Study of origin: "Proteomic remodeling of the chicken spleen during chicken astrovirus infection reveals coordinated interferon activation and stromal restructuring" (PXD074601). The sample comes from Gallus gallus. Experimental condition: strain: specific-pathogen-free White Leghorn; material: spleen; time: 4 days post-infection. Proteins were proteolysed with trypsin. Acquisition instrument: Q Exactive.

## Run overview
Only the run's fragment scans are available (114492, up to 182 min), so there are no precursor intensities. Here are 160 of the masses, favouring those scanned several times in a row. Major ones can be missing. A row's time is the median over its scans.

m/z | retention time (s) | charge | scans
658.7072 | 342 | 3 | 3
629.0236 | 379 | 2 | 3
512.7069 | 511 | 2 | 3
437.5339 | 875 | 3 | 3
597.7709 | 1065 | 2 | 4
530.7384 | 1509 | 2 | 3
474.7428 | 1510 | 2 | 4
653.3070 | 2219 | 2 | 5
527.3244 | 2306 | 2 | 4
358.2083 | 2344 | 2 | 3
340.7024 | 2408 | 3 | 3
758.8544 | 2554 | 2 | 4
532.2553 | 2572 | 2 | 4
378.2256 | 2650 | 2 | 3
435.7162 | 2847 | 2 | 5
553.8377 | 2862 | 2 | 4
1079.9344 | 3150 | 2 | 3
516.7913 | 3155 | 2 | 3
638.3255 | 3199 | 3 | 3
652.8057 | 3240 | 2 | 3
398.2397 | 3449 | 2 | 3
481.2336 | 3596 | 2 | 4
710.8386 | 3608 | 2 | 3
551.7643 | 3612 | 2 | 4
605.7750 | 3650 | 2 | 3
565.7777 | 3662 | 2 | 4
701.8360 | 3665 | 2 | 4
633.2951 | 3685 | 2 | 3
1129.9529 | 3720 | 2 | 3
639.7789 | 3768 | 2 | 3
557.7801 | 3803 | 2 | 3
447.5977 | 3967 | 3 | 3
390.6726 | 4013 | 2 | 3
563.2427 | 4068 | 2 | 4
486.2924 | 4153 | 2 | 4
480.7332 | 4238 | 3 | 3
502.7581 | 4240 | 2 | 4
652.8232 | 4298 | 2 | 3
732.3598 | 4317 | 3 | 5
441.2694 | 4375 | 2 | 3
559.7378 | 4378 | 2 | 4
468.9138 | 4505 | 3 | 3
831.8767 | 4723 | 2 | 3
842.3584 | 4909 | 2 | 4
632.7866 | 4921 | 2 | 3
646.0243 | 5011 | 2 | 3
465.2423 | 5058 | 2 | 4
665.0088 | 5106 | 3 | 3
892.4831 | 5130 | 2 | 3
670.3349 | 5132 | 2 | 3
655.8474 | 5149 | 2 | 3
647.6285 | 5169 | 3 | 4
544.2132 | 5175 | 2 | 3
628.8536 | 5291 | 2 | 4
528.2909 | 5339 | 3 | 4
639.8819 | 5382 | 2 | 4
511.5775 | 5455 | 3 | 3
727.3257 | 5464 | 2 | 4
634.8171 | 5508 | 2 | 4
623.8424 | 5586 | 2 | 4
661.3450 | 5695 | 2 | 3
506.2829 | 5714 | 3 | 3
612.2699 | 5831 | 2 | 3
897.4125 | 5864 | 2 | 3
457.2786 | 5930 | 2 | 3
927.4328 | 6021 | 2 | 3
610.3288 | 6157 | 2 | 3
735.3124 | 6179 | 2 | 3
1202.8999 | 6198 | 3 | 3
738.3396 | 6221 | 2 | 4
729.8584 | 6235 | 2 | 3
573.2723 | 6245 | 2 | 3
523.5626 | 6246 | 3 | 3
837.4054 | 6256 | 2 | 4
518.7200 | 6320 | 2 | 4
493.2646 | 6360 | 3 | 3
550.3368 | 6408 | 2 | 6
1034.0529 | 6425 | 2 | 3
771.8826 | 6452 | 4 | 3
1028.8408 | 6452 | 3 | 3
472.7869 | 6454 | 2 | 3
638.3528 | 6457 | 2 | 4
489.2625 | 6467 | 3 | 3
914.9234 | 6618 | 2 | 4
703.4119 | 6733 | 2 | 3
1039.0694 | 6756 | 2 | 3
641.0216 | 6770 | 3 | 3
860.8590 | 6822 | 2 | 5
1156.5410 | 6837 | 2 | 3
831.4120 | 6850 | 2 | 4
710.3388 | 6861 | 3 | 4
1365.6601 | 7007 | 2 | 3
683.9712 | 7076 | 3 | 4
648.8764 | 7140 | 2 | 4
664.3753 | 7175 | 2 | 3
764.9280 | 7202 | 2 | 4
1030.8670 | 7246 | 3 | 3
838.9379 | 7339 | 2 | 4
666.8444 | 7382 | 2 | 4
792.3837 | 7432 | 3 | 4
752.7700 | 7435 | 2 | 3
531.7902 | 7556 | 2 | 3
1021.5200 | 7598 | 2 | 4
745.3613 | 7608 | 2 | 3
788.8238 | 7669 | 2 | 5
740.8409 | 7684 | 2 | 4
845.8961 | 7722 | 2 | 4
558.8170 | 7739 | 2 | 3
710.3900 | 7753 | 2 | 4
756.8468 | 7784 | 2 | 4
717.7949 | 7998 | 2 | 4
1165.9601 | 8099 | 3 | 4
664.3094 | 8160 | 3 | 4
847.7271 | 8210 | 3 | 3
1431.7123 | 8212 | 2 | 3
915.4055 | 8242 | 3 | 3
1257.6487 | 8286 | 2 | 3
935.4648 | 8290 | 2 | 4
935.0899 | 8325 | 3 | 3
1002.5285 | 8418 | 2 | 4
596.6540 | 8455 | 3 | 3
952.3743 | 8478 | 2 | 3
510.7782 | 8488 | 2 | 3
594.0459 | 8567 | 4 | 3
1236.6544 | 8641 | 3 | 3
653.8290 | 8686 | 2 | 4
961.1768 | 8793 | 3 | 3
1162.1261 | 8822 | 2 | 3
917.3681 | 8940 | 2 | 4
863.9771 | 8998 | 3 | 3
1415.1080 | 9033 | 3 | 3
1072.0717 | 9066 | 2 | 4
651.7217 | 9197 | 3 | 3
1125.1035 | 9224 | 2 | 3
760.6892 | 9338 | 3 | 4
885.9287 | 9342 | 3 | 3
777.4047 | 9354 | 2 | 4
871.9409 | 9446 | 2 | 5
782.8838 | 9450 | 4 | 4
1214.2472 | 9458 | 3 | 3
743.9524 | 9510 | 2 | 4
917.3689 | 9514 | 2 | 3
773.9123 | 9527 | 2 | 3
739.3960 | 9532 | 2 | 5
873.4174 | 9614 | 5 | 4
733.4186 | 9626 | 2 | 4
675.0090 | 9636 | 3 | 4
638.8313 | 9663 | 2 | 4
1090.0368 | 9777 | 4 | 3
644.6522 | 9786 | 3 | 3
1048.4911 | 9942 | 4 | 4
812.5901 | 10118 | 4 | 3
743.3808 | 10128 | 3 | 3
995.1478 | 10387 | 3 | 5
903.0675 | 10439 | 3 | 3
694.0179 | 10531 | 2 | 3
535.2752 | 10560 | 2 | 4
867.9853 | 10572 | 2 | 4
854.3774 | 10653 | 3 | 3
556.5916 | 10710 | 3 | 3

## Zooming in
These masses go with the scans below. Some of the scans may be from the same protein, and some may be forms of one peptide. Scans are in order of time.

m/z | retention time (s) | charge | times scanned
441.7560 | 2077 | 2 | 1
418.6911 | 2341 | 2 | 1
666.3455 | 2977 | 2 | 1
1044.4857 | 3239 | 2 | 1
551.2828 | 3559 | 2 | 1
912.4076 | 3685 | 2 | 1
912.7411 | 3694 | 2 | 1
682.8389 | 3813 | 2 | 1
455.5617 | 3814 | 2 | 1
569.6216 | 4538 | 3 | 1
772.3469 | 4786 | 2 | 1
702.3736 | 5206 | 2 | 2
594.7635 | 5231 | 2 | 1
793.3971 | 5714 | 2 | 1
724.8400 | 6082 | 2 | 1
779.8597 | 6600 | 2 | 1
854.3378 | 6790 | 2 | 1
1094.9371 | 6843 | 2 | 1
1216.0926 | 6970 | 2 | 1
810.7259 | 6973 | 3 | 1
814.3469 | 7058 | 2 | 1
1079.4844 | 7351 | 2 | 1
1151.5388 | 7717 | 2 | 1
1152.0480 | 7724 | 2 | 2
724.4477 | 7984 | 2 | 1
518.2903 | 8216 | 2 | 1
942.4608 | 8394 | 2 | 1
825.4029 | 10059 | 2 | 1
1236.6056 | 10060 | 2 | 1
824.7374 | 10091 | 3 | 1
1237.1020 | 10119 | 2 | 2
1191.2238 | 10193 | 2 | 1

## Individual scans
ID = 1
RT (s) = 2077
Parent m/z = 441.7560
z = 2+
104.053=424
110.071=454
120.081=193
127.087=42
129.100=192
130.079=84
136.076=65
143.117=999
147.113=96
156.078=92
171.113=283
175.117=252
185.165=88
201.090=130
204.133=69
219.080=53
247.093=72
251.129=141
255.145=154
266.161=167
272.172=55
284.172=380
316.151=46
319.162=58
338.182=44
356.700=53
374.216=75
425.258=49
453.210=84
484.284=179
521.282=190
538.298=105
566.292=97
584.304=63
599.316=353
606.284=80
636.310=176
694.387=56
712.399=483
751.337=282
Top hit: AVIDSLHK
ID confidence: 0.99
Not ruled out: n/a
Peak assignments: 110.07 immonium H | 143.12 a2 | 147.11 y1 | 171.11 b2 | 266.16 y2-H2O | 284.17 y2 | 316.15 IDS internal | 338.18 SLH internal | 356.70 y6^2 | 453.21 DSLH internal | 484.28 y4 | 599.32 y5 | 694.39 y6-H2O | 712.40 y6

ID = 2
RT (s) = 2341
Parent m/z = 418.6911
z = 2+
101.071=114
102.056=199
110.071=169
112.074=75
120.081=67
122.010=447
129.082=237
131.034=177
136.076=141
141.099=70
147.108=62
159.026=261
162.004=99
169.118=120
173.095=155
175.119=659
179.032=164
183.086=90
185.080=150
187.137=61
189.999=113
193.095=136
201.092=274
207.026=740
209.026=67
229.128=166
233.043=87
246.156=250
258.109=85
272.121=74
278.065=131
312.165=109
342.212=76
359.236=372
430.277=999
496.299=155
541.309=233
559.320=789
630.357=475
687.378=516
Top hit: GC(mmts)AEVVGR
ID confidence: 0.70
Not ruled out: other - 0.30
Peak assignments: 102.06 immonium E | 175.12 y1 | 179.03 a2 | 207.03 b2 | 278.07 b3 | 430.28 y4 | 541.31 y5-H2O | 559.32 y5 | 630.36 y6

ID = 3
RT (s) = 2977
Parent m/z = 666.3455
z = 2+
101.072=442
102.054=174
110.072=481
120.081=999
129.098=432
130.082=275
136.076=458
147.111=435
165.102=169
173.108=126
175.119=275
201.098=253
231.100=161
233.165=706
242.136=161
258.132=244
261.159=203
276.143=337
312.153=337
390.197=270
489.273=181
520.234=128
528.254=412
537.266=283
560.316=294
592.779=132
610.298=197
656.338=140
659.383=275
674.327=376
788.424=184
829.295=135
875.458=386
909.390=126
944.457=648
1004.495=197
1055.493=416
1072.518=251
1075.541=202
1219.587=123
Top hit: no peptide assigned
Several fragments fit a peptide of similar m/z: EEAESEVASLNR, charge 2, m/z 667.32; its peaks: 175.12 y1 | 560.32 y5 | 659.38 y6 | 788.42 y7 | 875.46 y8 | 1004.50 y9 | 1075.54 y10

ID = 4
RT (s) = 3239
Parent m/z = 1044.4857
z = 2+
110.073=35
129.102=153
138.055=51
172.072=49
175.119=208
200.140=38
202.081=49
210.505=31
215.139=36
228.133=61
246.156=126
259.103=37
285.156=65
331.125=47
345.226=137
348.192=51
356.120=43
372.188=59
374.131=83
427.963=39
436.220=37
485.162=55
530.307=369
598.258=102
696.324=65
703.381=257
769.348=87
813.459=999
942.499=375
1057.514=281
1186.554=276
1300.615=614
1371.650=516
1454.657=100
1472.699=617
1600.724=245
Top hit: IGNSDGATANEDEPSVGQVAR via the M+1 peak
ID confidence: 0.99
Not ruled out: n/a
Peak assignments: 172.07 GN internal | 175.12 y1 | 200.14 QV-CO internal | 202.08 NS internal | 228.13 QV internal | 246.16 y2 | 259.10 GNS internal | 285.16 b3 | 331.13 SDGA internal | 345.23 y3 | 372.19 b4 | 374.13 GNSD internal | 530.31 y5 | 769.35 b9-H2O | 813.46 y8 | 942.50 y9 | 1300.62 y12 | 1371.65 y13 | 1472.70 y14

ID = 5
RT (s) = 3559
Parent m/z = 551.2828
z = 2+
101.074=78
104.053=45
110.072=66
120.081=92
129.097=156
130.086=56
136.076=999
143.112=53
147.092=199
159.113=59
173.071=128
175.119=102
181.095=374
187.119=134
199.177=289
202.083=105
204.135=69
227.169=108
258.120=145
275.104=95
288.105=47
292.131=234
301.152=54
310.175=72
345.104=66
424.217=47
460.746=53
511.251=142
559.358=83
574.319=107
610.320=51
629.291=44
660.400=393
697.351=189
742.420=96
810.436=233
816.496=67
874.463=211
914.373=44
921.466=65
Top hit: YQLSVSNYK
ID confidence: 0.99
Not ruled out: n/a
Peak assignments: 130.09 y1-NH3 | 136.08 immonium Y | 275.10 b2-NH3 | 292.13 b2 | 301.15 VSN internal | 310.18 y2 | 424.22 y3 | 460.75 y8-H2O^2 | 511.25 y4 | 610.32 y5 | 697.35 y6 | 810.44 y7 | 921.47 y8-NH3

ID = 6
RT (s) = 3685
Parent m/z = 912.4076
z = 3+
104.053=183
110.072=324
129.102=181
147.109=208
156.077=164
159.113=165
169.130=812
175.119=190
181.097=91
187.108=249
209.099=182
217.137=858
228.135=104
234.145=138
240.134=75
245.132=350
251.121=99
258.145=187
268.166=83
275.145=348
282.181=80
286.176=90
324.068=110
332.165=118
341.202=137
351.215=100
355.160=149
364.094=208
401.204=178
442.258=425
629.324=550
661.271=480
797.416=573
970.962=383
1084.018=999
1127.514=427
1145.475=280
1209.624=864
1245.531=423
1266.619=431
Top hit: IMSC(mmts)SPESQGTTEAPDKEPAPAADQK via the M+1 peak
ID confidence: 0.90
Not ruled out: n/a
Peak assignments: 104.05 immonium M | 129.10 y1-H2O | 217.14 a2 | 240.13 APA internal | 245.13 b2 | 258.15 y2-NH3 | 324.07 SC(mmts)S internal | 332.17 b3 | 355.16 PAAD internal | 629.32 y6 | 797.42 y8 | 970.96 y19^2 | 1084.02 y21^2 | 1127.51 y22^2 | 1245.53 y24^2 | 1266.62 y12

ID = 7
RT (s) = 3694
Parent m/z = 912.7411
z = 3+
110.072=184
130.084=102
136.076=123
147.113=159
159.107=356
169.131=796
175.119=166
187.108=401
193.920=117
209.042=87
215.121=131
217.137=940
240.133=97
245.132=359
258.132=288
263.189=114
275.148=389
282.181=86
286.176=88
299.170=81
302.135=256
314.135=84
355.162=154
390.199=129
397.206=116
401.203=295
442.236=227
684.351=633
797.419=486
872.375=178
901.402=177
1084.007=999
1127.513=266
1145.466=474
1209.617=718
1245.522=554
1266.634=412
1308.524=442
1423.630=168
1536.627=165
Top hit: IMSC(mmts)SPESQGTTEAPDKEPAPAADQK via the M+2 peak
ID confidence: 0.90
Not ruled out: n/a
Peak assignments: 130.08 y1-NH3 | 147.11 y1 | 217.14 a2 | 240.13 APA internal | 245.13 b2 | 258.13 y5-NH3^2 | 302.14 TEA internal | 314.14 SPE internal | 355.16 PAAD internal | 390.20 y3 | 797.42 y8 | 1084.01 y21^2 | 1127.51 y22^2 | 1266.63 y12

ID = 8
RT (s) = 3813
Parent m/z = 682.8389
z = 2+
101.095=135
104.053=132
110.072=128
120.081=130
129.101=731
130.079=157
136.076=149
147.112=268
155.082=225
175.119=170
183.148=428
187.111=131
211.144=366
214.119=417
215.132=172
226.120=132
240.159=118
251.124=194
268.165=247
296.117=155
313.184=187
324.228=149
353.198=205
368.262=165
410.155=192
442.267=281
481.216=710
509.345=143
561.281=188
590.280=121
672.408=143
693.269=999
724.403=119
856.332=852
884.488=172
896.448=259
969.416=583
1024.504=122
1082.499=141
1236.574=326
Top hit: KGPIIYPDAGGC(mmts)K
ID confidence: 0.99
Not ruled out: n/a
Peak assignments: 129.10 y1-H2O | 136.08 immonium Y | 147.11 y1 | 268.17 GPI internal | 324.23 PII internal | 410.16 y4 | 509.35 b5 | 590.28 y11^2 | 672.41 b6 | 693.27 y7 | 856.33 y8 | 884.49 b8 | 969.42 y9 | 1082.50 y10 | 1236.57 y12

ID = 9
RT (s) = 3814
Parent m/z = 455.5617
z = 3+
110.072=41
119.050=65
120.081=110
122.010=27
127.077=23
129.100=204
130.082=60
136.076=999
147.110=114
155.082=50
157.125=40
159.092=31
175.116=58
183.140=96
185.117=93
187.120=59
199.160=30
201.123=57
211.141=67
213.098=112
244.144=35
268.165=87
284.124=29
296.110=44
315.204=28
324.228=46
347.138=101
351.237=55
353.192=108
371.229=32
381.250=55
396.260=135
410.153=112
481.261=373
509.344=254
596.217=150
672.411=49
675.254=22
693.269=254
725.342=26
Same neutral mass as scan 8, at another charge and at about the same time. The peaks in common include scan 8's b5, b6, y1, y4 and y7.
Top hit: KGPIIYPDAGGC(mmts)K
ID confidence: 0.99
Not ruled out: n/a
Peak assignments: 136.08 immonium Y | 147.11 y1 | 155.08 GP internal | 268.17 GPI internal | 284.12 PDA internal | 296.11 y2 | 324.23 PII internal | 347.14 y7^2 | 381.25 GPII internal | 396.26 b4 | 410.15 y4 | 509.34 b5 | 596.22 y6 | 672.41 b6 | 675.25 y7-H2O | 693.27 y7

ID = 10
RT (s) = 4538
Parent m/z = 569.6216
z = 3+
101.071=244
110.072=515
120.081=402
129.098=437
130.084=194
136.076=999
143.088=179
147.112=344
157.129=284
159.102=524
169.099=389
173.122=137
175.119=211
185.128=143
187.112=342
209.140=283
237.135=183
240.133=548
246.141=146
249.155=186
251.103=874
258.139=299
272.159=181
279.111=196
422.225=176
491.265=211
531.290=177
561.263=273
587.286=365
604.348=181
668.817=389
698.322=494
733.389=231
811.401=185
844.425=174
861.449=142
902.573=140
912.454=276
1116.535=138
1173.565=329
Top hit: VSALYGGFTIHNEGNK
ID confidence: 0.99
Not ruled out: n/a
Peak assignments: 110.07 immonium H | 120.08 immonium F | 130.08 y1-NH3 | 136.08 immonium Y | 147.11 y1 | 169.10 b2-H2O | 185.13 AL internal | 240.13 b3-H2O | 272.16 SAL internal | 561.26 y5 | 587.29 y11^2 | 668.82 y12^2 | 698.32 y6 | 811.40 y7 | 912.45 y8 | 1116.54 y10 | 1173.57 y11

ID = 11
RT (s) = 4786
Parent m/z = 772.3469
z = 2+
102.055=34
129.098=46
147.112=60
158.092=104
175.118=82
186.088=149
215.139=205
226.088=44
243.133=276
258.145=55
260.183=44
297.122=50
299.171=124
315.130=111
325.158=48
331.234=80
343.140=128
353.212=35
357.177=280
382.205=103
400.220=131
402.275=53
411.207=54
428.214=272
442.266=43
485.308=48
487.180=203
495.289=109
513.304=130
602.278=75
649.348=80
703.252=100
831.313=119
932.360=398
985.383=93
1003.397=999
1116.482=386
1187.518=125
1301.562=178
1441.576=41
Top hit: LENAIATQTDYC(mmts)R
ID confidence: 0.99
Not ruled out: n/a
Peak assignments: 102.06 immonium E | 158.09 y1-NH3 | 175.12 y1 | 186.09 NA internal | 215.14 a2 | 243.13 b2 | 297.12 ENA-H2O internal | 299.17 NAI internal | 315.13 ENA internal | 357.18 b3 | 400.22 a4 | 428.21 b4 | 487.18 y3 | 703.25 y5 | 831.31 y6 | 932.36 y7 | 985.38 y8-H2O | 1003.40 y8 | 1116.48 y9 | 1187.52 y10 | 1301.56 y11

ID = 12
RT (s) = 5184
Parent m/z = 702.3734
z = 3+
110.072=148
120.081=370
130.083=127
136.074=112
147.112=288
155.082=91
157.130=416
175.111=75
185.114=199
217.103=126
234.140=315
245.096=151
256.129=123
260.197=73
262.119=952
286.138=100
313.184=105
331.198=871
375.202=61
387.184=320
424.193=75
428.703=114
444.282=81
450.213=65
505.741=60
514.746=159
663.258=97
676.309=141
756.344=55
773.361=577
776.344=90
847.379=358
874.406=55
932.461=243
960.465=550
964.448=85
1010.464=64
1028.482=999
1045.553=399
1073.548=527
Top hit: unidentified
Several fragments fit a peptide of similar m/z: RVC(mmts)EEIAIIPSK, charge 2, m/z 702.37; its peaks: 147.11 y1 | 331.20 y3 | 444.28 y4 | 663.26 b5 | 776.34 b6 | 847.38 b7 | 960.47 b8 | 1073.55 b9

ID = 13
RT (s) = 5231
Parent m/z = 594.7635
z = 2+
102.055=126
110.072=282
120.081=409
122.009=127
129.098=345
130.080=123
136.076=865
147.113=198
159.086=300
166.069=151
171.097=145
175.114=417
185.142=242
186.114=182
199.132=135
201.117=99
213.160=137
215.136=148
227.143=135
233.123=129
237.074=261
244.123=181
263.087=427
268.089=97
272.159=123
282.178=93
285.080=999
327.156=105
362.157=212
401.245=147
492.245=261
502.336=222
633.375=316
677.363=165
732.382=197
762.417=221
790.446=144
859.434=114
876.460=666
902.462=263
Top hit: C(mmts)YNEMTLIR
ID confidence: 0.99
Not ruled out: n/a
Peak assignments: 102.06 immonium E | 122.01 a1 | 136.08 immonium Y | 502.34 y4 | 633.38 y5 | 762.42 y6 | 859.43 y7-NH3 | 876.46 y7

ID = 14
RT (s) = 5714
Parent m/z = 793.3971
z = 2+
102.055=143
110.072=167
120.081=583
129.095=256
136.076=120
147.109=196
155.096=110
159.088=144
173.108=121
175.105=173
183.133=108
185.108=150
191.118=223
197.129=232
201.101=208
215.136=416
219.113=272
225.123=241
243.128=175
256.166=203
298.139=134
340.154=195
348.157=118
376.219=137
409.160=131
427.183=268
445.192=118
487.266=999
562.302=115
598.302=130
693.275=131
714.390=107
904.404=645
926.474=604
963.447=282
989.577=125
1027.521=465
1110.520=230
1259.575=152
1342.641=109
Top hit: ELDSITPDVQPGWK via the M+1 peak
ID confidence: 0.90
Not ruled out: n/a
Peak assignments: 102.06 a1 | 215.14 a2 | 225.12 b2-H2O | 340.15 b3-H2O | 427.18 b4-H2O | 445.19 b4 | 487.27 y4 | 598.30 y5-NH3 | 714.39 y6 | 926.47 y8 | 1027.52 y9

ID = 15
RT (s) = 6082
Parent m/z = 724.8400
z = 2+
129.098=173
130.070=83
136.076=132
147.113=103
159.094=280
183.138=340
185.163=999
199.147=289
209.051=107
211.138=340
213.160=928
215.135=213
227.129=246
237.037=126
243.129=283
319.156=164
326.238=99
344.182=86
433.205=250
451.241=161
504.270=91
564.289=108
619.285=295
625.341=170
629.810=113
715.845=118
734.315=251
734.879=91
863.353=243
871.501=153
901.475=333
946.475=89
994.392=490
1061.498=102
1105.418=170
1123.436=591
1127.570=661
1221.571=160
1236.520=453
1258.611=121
Top hit: VLIEMEDWNGDK
ID confidence: 0.99
Not ruled out: n/a
Peak assignments: 147.11 y1 | 159.09 immonium W | 185.16 a2 | 213.16 b2 | 319.16 y3 | 433.21 y4 | 619.29 y5 | 715.85 precursor-H2O^2 | 734.32 y6 | 863.35 y7 | 994.39 y8 | 1105.42 y9-H2O | 1123.44 y9 | 1236.52 y10

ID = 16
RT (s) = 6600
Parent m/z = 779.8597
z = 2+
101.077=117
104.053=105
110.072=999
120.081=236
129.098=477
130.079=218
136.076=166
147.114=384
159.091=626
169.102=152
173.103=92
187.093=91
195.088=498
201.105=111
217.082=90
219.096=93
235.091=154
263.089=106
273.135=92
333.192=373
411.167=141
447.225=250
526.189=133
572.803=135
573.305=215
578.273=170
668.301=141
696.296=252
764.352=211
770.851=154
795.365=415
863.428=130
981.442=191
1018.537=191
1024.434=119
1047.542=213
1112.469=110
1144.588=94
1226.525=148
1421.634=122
Top hit: HGTDDGIVWMNWK
ID confidence: 0.99
Not ruled out: n/a
Peak assignments: 104.05 immonium M | 110.07 immonium H | 147.11 y1 | 159.09 immonium W | 195.09 b2 | 217.08 TD internal | 333.19 y2 | 411.17 b4 | 526.19 b5 | 578.27 y4 | 668.30 a7 | 696.30 b7 | 764.35 y5 | 770.85 precursor-H2O^2 | 795.37 b8 | 863.43 y6 | 981.44 b9 | 1112.47 b10 | 1226.53 b11 | 1421.63 y12

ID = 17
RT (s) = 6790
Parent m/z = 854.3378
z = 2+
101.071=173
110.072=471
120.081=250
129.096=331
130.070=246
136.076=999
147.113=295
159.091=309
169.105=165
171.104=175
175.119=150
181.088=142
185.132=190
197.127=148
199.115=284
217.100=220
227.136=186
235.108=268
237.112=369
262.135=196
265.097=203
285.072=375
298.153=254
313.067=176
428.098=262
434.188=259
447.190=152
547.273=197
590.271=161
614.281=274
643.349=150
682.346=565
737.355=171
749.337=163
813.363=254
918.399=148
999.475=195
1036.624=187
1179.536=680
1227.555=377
Top hit: YC(mmts)DTPGEYWLGN(deam)DK
ID confidence: 0.95
Not ruled out: n/a
Peak assignments: 136.08 immonium Y | 147.11 y1 | 159.09 immonium W | 285.07 a2 | 313.07 b2 | 428.10 b3 | 434.19 y4 | 447.19 PGEY internal | 547.27 y5 | 590.27 y10^2 | 1179.54 y10

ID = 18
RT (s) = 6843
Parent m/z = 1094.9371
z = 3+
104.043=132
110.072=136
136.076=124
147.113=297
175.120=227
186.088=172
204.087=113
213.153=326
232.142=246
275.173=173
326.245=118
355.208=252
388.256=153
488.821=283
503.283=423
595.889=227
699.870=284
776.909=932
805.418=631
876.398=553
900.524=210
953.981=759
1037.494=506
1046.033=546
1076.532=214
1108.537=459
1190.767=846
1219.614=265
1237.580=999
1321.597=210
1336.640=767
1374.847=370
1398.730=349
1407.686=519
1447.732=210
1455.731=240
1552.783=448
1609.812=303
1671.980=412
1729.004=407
Top hit: RKPVLPALTITPSPAEGPGPGGSAEANLVDLQK via the M+2 peak
ID confidence: 0.90
Not ruled out: n/a
Peak assignments: 147.11 y1 | 186.09 AN internal | 275.17 y2 | 388.26 y3 | 488.82 b9^2 | 503.28 y4 | 595.89 b11^2 | 699.87 y14^2 | 776.91 y16^2 | 805.42 y17^2 | 900.52 y8 | 953.98 y20^2 | 1037.49 y22-NH3^2 | 1046.03 y22^2 | 1190.77 b11 | 1374.85 b13 | 1398.73 y14 | 1455.73 y15 | 1552.78 y16 | 1609.81 y17 | 1671.98 b16 | 1729.00 b17

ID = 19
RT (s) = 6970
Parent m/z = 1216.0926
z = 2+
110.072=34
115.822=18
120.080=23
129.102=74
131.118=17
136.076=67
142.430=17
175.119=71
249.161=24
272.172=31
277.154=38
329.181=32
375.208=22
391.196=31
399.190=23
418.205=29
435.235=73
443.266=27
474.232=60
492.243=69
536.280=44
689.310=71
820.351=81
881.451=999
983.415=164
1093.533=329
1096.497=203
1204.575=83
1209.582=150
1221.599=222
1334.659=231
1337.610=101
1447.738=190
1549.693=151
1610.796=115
Top hit: KGGETSEMYIIQPDPFTTPYR via the M+1 peak
ID confidence: 0.99
Not ruled out: n/a
Peak assignments: 120.08 immonium F | 136.08 immonium Y | 175.12 y1 | 249.16 YI-CO internal | 277.15 YI internal | 418.21 y3-NH3 | 435.24 y3 | 536.28 y4 | 689.31 b7 | 820.35 b8 | 881.45 y7 | 983.42 b9 | 1093.53 y9 | 1096.50 b10 | 1204.58 y10-NH3 | 1209.58 b11 | 1221.60 y10 | 1334.66 y11

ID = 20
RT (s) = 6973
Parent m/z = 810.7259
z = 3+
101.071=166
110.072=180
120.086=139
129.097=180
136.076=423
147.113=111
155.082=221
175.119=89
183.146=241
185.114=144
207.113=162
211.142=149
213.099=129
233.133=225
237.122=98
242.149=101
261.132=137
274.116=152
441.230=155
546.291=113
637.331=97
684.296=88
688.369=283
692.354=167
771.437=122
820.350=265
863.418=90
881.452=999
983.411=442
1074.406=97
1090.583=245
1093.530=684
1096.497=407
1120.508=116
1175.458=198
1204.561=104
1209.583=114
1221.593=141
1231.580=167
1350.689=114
Top hit: KGGETSEMYIIQPDPFTTPYR
ID confidence: 0.90
Not ruled out: n/a
Peak assignments: 101.07 immonium Q | 136.08 immonium Y | 175.12 y1 | 237.12 b5^2 | 242.15 IQ internal | 441.23 y7^2 | 637.33 y5 | 820.35 b8 | 881.45 y7 | 983.41 b9 | 1093.53 y9 | 1096.50 b10 | 1204.56 y10-NH3 | 1209.58 b11 | 1221.59 y10

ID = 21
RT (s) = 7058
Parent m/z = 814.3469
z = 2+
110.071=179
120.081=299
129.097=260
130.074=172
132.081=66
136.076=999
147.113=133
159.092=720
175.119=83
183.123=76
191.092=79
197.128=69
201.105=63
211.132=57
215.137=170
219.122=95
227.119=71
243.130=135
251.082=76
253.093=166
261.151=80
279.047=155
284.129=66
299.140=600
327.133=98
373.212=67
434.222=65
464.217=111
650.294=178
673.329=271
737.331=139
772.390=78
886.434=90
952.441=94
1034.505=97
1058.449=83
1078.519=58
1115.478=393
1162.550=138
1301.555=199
Top hit: YYWGGTYSWDMAK
ID confidence: 0.99
Not ruled out: n/a
Peak assignments: 136.08 immonium Y | 147.11 y1 | 159.09 immonium W | 299.14 a2 | 327.13 b2 | 464.22 y4 | 650.29 y5 | 737.33 y6 | 1058.45 y9 | 1115.48 y10 | 1301.56 y11

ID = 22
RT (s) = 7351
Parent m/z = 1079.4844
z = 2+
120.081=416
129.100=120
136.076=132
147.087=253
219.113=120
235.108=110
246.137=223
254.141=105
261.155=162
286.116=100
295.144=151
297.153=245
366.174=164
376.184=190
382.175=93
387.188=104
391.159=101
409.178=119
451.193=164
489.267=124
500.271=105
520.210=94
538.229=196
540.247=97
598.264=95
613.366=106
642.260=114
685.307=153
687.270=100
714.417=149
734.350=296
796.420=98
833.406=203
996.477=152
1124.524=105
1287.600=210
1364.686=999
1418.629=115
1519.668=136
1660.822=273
Top hit: FSDTSTTMYQYVNMIDNK
ID confidence: 0.90
Not ruled out: n/a
Peak assignments: 120.08 immonium F | 129.10 y1-H2O | 136.08 immonium Y | 235.11 b2 | 261.16 y2 | 376.18 y3 | 489.27 y4 | 520.21 b5-H2O | 734.35 y6 | 833.41 y7 | 996.48 y8 | 1124.52 y9 | 1287.60 y10 | 1418.63 y11 | 1519.67 y12

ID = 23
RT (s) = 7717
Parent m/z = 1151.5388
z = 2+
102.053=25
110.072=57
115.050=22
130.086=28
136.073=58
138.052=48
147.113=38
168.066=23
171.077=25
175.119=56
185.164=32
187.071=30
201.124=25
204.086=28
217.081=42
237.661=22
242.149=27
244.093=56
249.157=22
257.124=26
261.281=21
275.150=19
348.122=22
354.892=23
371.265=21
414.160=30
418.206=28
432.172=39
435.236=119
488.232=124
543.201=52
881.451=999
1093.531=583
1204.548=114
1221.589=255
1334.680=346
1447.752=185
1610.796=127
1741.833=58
Compared with scan 20, this peptide measures about 128.09 Da lighter. Shared peaks include that scan's y1, y7, y9 and y10.
Top hit: GGETSEMYIIQPDPFTTPYR
ID confidence: 0.99
Not ruled out: n/a
Peak assignments: 115.05 b2 | 175.12 y1 | 187.07 GE internal | 217.08 SE internal | 242.15 IQ internal | 244.09 b3 | 348.12 SEM internal | 414.16 b5-H2O | 418.21 y3-NH3 | 432.17 b5 | 435.24 y3 | 543.20 b6-H2O | 881.45 y7 | 1093.53 y9 | 1221.59 y10 | 1334.68 y11 | 1447.75 y12

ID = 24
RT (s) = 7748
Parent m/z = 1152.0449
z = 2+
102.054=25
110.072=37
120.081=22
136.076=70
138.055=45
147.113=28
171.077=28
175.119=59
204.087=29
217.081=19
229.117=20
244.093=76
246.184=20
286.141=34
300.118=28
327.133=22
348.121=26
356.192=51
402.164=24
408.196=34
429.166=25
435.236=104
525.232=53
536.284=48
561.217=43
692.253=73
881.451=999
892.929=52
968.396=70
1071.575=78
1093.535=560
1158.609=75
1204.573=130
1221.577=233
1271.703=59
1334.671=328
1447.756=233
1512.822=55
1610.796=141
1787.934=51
Top hit: GGETSEMYIIQPDPFTTPYR via the M+1 peak
ID confidence: 0.99
Not ruled out: n/a
Peak assignments: 102.05 immonium E | 120.08 immonium F | 136.08 immonium Y | 175.12 y1 | 217.08 SE internal | 244.09 b3 | 327.13 b4-H2O | 348.12 SEM internal | 408.20 MYI internal | 435.24 y3 | 536.28 y4 | 561.22 b6 | 692.25 b7 | 881.45 y7 | 968.40 b9 | 1093.54 y9 | 1204.57 y10-NH3 | 1221.58 y10 | 1334.67 y11 | 1447.76 y12 | 1610.80 y13

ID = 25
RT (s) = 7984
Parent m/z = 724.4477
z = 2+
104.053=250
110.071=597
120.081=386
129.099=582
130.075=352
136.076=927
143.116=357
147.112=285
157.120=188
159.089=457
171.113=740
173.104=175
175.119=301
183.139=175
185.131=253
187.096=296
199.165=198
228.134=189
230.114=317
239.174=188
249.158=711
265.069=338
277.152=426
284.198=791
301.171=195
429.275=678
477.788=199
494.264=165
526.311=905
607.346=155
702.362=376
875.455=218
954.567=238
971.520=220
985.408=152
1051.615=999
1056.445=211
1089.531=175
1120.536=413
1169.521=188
Top hit: AVILPPEVAIGALGK
ID confidence: 0.90
Not ruled out: n/a
Peak assignments: 143.12 a2 | 147.11 y1 | 171.11 b2 | 284.20 b3 | 477.79 y10^2 | 494.26 PPEVA internal | 526.31 y11^2 | 607.35 PPEVAI internal | 954.57 y10 | 1051.62 y11

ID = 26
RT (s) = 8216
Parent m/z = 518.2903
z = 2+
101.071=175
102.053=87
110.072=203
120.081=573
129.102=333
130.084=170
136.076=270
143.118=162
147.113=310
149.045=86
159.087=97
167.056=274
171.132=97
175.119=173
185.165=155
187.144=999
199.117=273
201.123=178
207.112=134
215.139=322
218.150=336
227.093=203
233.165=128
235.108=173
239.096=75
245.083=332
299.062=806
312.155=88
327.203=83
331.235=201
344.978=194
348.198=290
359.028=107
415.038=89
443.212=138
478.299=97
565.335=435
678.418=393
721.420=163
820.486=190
Top hit: EDILSFLAK
ID confidence: 0.99
Not ruled out: n/a
Peak assignments: 120.08 immonium F | 129.10 y1-H2O | 147.11 y1 | 201.12 y2-NH3 | 218.15 y2 | 331.24 y3 | 478.30 y4 | 565.34 y5 | 678.42 y6

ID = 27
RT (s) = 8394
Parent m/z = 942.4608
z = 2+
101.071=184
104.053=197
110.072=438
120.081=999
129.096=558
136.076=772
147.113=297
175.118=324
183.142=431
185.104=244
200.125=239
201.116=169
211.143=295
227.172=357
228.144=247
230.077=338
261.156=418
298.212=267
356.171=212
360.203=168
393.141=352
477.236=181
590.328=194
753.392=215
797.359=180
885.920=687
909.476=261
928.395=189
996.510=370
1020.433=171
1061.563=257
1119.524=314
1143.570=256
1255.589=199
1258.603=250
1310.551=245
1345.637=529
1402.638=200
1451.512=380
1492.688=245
Top hit: LPN(deam)GVFTQDFQEFVNK
ID confidence: 0.65
Not ruled out: other - 0.35
Peak assignments: 101.07 immonium Q | 120.08 immonium F | 147.11 y1 | 211.14 b2 | 261.16 y2 | 885.92 y15^2 | 1255.59 y10 | 1402.64 y11

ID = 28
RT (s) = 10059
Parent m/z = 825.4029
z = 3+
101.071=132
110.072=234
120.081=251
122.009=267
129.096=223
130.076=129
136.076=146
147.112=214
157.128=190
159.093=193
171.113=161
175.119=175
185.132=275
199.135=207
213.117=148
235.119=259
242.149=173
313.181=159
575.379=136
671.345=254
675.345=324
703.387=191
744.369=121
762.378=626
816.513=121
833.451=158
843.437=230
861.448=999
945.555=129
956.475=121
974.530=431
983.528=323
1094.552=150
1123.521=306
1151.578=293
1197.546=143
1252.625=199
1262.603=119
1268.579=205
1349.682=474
Top hit: HPLDELGVLC(mmts)PTGC(mmts)ELQTTLLK via the M+2 peak
ID confidence: 0.99
Not ruled out: n/a
Peak assignments: 101.07 immonium Q | 110.07 immonium H | 147.11 y1 | 171.11 LG internal | 235.12 b2 | 242.15 LQ internal | 575.38 y5 | 675.35 y12^2 | 744.37 b7-H2O | 762.38 b7 | 816.51 y7 | 833.45 a8 | 843.44 b8-H2O | 861.45 b8 | 945.56 y8 | 974.53 b9 | 1094.55 y9 | 1123.52 b10 | 1151.58 y10 | 1252.63 y11 | 1349.68 y12

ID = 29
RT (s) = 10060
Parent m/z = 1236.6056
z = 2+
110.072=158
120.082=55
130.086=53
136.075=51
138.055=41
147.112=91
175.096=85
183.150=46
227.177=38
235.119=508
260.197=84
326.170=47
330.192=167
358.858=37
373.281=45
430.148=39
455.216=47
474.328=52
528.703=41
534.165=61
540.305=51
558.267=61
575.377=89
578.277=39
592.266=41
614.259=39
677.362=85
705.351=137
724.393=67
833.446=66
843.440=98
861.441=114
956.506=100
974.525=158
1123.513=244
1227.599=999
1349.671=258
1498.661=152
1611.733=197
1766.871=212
Top hit: HPLDELGVLC(mmts)PTGC(mmts)ELQTTLLK
ID confidence: 0.99
Not ruled out: n/a
Peak assignments: 110.07 immonium H | 130.09 y1-NH3 | 147.11 y1 | 235.12 b2 | 260.20 y2 | 326.17 PLD internal | 330.19 b3-H2O | 373.28 y3 | 474.33 y4 | 534.17 PTGC(mmts)E internal | 575.38 y5 | 592.27 b5 | 677.36 a6 | 705.35 b6 | 833.45 a8 | 843.44 b8-H2O | 861.44 b8 | 956.51 b9-H2O | 974.53 b9 | 1123.51 b10 | 1227.60 precursor-H2O^2 | 1349.67 y12 | 1498.66 y13 | 1611.73 y14

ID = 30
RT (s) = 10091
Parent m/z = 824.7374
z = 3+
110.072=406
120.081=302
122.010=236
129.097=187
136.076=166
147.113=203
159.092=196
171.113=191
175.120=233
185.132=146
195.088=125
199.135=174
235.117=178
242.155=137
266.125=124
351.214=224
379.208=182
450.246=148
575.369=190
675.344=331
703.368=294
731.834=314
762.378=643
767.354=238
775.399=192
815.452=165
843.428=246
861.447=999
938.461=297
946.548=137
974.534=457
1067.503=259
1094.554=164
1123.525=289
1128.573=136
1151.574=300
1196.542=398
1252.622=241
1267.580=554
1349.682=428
The same neutral mass as scan 29, in a different charge state. Shared peaks include scan 29's b2, b8, b9, b10, y1, y5 and y12.
Top hit: HPLDELGVLC(mmts)PTGC(mmts)ELQTTLLK
ID confidence: 0.90
Not ruled out: n/a
Peak assignments: 110.07 immonium H | 147.11 y1 | 171.11 LG internal | 235.12 b2 | 575.37 y5 | 675.34 y12^2 | 762.38 b7 | 843.43 b8-H2O | 861.45 b8 | 974.53 b9 | 1094.55 y9 | 1123.53 b10 | 1151.57 y10 | 1252.62 y11 | 1349.68 y12
Apparently also in the isolation window: IAGHAEEYGAETLER, charge 2, m/z 823.39; its peaks: 175.12 y1 | 379.21 b4 | 450.25 b5 | 775.40 y7 | 938.46 y8 | 1067.50 y9 | 1196.54 y10 | 1267.58 y11

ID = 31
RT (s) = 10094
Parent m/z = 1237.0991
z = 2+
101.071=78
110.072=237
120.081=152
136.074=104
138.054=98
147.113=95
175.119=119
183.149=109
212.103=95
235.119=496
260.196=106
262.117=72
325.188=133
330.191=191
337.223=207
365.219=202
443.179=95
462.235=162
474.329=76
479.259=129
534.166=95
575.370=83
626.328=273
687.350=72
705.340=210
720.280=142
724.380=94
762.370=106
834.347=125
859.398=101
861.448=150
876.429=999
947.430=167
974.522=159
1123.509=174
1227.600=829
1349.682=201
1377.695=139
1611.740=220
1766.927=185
Top hit: HPLDELGVLC(mmts)PTGC(mmts)ELQTTLLK via the M+1 peak
ID confidence: 0.90
Not ruled out: n/a
Peak assignments: 101.07 immonium Q | 110.07 immonium H | 147.11 y1 | 235.12 b2 | 260.20 y2 | 330.19 b3-H2O | 474.33 y4 | 534.17 PTGC(mmts)E internal | 575.37 y5 | 687.35 b6-H2O | 762.37 b7 | 861.45 b8 | 974.52 b9 | 1123.51 b10 | 1227.60 precursor-H2O^2 | 1349.68 y12 | 1611.74 y14

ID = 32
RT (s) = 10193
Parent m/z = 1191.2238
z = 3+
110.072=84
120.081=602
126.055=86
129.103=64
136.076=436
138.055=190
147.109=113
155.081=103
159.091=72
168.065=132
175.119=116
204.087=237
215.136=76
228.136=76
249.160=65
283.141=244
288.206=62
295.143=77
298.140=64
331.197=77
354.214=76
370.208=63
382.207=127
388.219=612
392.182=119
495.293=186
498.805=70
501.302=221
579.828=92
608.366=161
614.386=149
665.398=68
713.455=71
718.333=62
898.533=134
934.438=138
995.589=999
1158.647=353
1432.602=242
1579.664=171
Top hit: LYDVC(mmts)PHVSDSGLFFDDSYGFYPGQVLIGPSK via the M+3 peak
ID confidence: 0.90
Not ruled out: n/a
Peak assignments: 110.07 immonium H | 120.08 immonium F | 129.10 y1-H2O | 136.08 immonium Y | 155.08 PG internal | 228.14 QV internal | 249.16 a2 | 283.14 PGQ internal | 295.14 FF internal | 331.20 y3 | 370.21 y4-H2O | 382.21 PGQV internal | 388.22 y4 | 392.18 b3 | 495.29 PGQVL internal | 501.30 y5 | 579.83 y11^2 | 614.39 y6 | 713.46 y7 | 898.53 y9 | 995.59 y10 | 1158.65 y11

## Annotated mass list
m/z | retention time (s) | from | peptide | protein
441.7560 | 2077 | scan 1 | AVIDSLHK | FGB
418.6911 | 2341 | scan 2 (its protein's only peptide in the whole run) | GC(mmts)AEVVGR (uncertain) | MAGI3, if the peptide is right (rests on one peptide)
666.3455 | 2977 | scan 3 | unknown | -
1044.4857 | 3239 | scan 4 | IGNSDGATANEDEPSVGQVAR via the M+1 peak | UBE2O
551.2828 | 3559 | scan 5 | YQLSVSNYK | FGB
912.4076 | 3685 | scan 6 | IMSC(mmts)SPESQGTTEAPDKEPAPAADQK via the M+1 peak | UBE2O
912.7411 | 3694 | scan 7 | IMSC(mmts)SPESQGTTEAPDKEPAPAADQK via the M+2 peak | UBE2O
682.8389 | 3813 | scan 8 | KGPIIYPDAGGC(mmts)K | FGB
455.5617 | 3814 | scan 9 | KGPIIYPDAGGC(mmts)K | FGB
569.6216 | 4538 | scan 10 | VSALYGGFTIHNEGNK | FGB
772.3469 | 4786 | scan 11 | LENAIATQTDYC(mmts)R | FGB
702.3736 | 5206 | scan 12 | unknown | -
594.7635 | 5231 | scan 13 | C(mmts)YNEMTLIR | UBE2O
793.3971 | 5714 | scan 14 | ELDSITPDVQPGWK via the M+1 peak | IMMT
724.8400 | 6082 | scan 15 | VLIEMEDWNGDK | FGB
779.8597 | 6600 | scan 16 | HGTDDGIVWMNWK | FGB
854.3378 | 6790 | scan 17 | YC(mmts)DTPGEYWLGN(deam)DK | FGB
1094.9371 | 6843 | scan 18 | RKPVLPALTITPSPAEGPGPGGSAEANLVDLQK via the M+2 peak | MAP2K2
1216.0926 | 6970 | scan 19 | KGGETSEMYIIQPDPFTTPYR via the M+1 peak | FGB
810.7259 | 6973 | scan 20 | KGGETSEMYIIQPDPFTTPYR | FGB
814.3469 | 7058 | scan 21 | YYWGGTYSWDMAK | FGB
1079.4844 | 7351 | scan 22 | FSDTSTTMYQYVNMIDNK | FGB
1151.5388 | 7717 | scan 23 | GGETSEMYIIQPDPFTTPYR | FGB
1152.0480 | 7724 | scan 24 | GGETSEMYIIQPDPFTTPYR via the M+1 peak | FGB
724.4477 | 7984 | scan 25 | AVILPPEVAIGALGK | DBT
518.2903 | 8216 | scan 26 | EDILSFLAK | DBT
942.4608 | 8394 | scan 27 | LPN(deam)GVFTQDFQEFVNK (uncertain) | MAP2K2, if the peptide is right
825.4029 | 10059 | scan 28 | HPLDELGVLC(mmts)PTGC(mmts)ELQTTLLK via the M+2 peak | FGB
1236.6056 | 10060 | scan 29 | HPLDELGVLC(mmts)PTGC(mmts)ELQTTLLK | FGB
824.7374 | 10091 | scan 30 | HPLDELGVLC(mmts)PTGC(mmts)ELQTTLLK | FGB
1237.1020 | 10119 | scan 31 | HPLDELGVLC(mmts)PTGC(mmts)ELQTTLLK via the M+1 peak | FGB
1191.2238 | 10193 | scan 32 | LYDVC(mmts)PHVSDSGLFFDDSYGFYPGQVLIGPSK via the M+3 peak | UBE2O

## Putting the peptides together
- Scans 1, 5, 8, 9, 10, 11, 15, 16, 17, 19, 20, 21, 22, 23, 24, 28, 29, 30 and 31: 13 peptides of Fibrinogen beta chain (FGB, Q02020). These scans cover residues 58-92, 111-128, 174-181, 186-198, 221-241, 288-301, 313-349 and 419-444 of its 463 residues.
- Scans 4, 6, 7, 13 and 32: 4 peptides of (E3-independent) E2 ubiquitin-conjugating enzyme (UBE2O, A0A8V1ACU3). These scans cover residues 229-260, 386-411, 661-681 and 1072-1080 of its 1270 residues.
- Scans 25 and 26: 2 peptides of Dihydrolipoamide acetyltransferase component of pyruvate dehydrogenase complex (DBT, A0A8V1A234). These scans cover residues 264-272 and 481-495 of its 552 residues.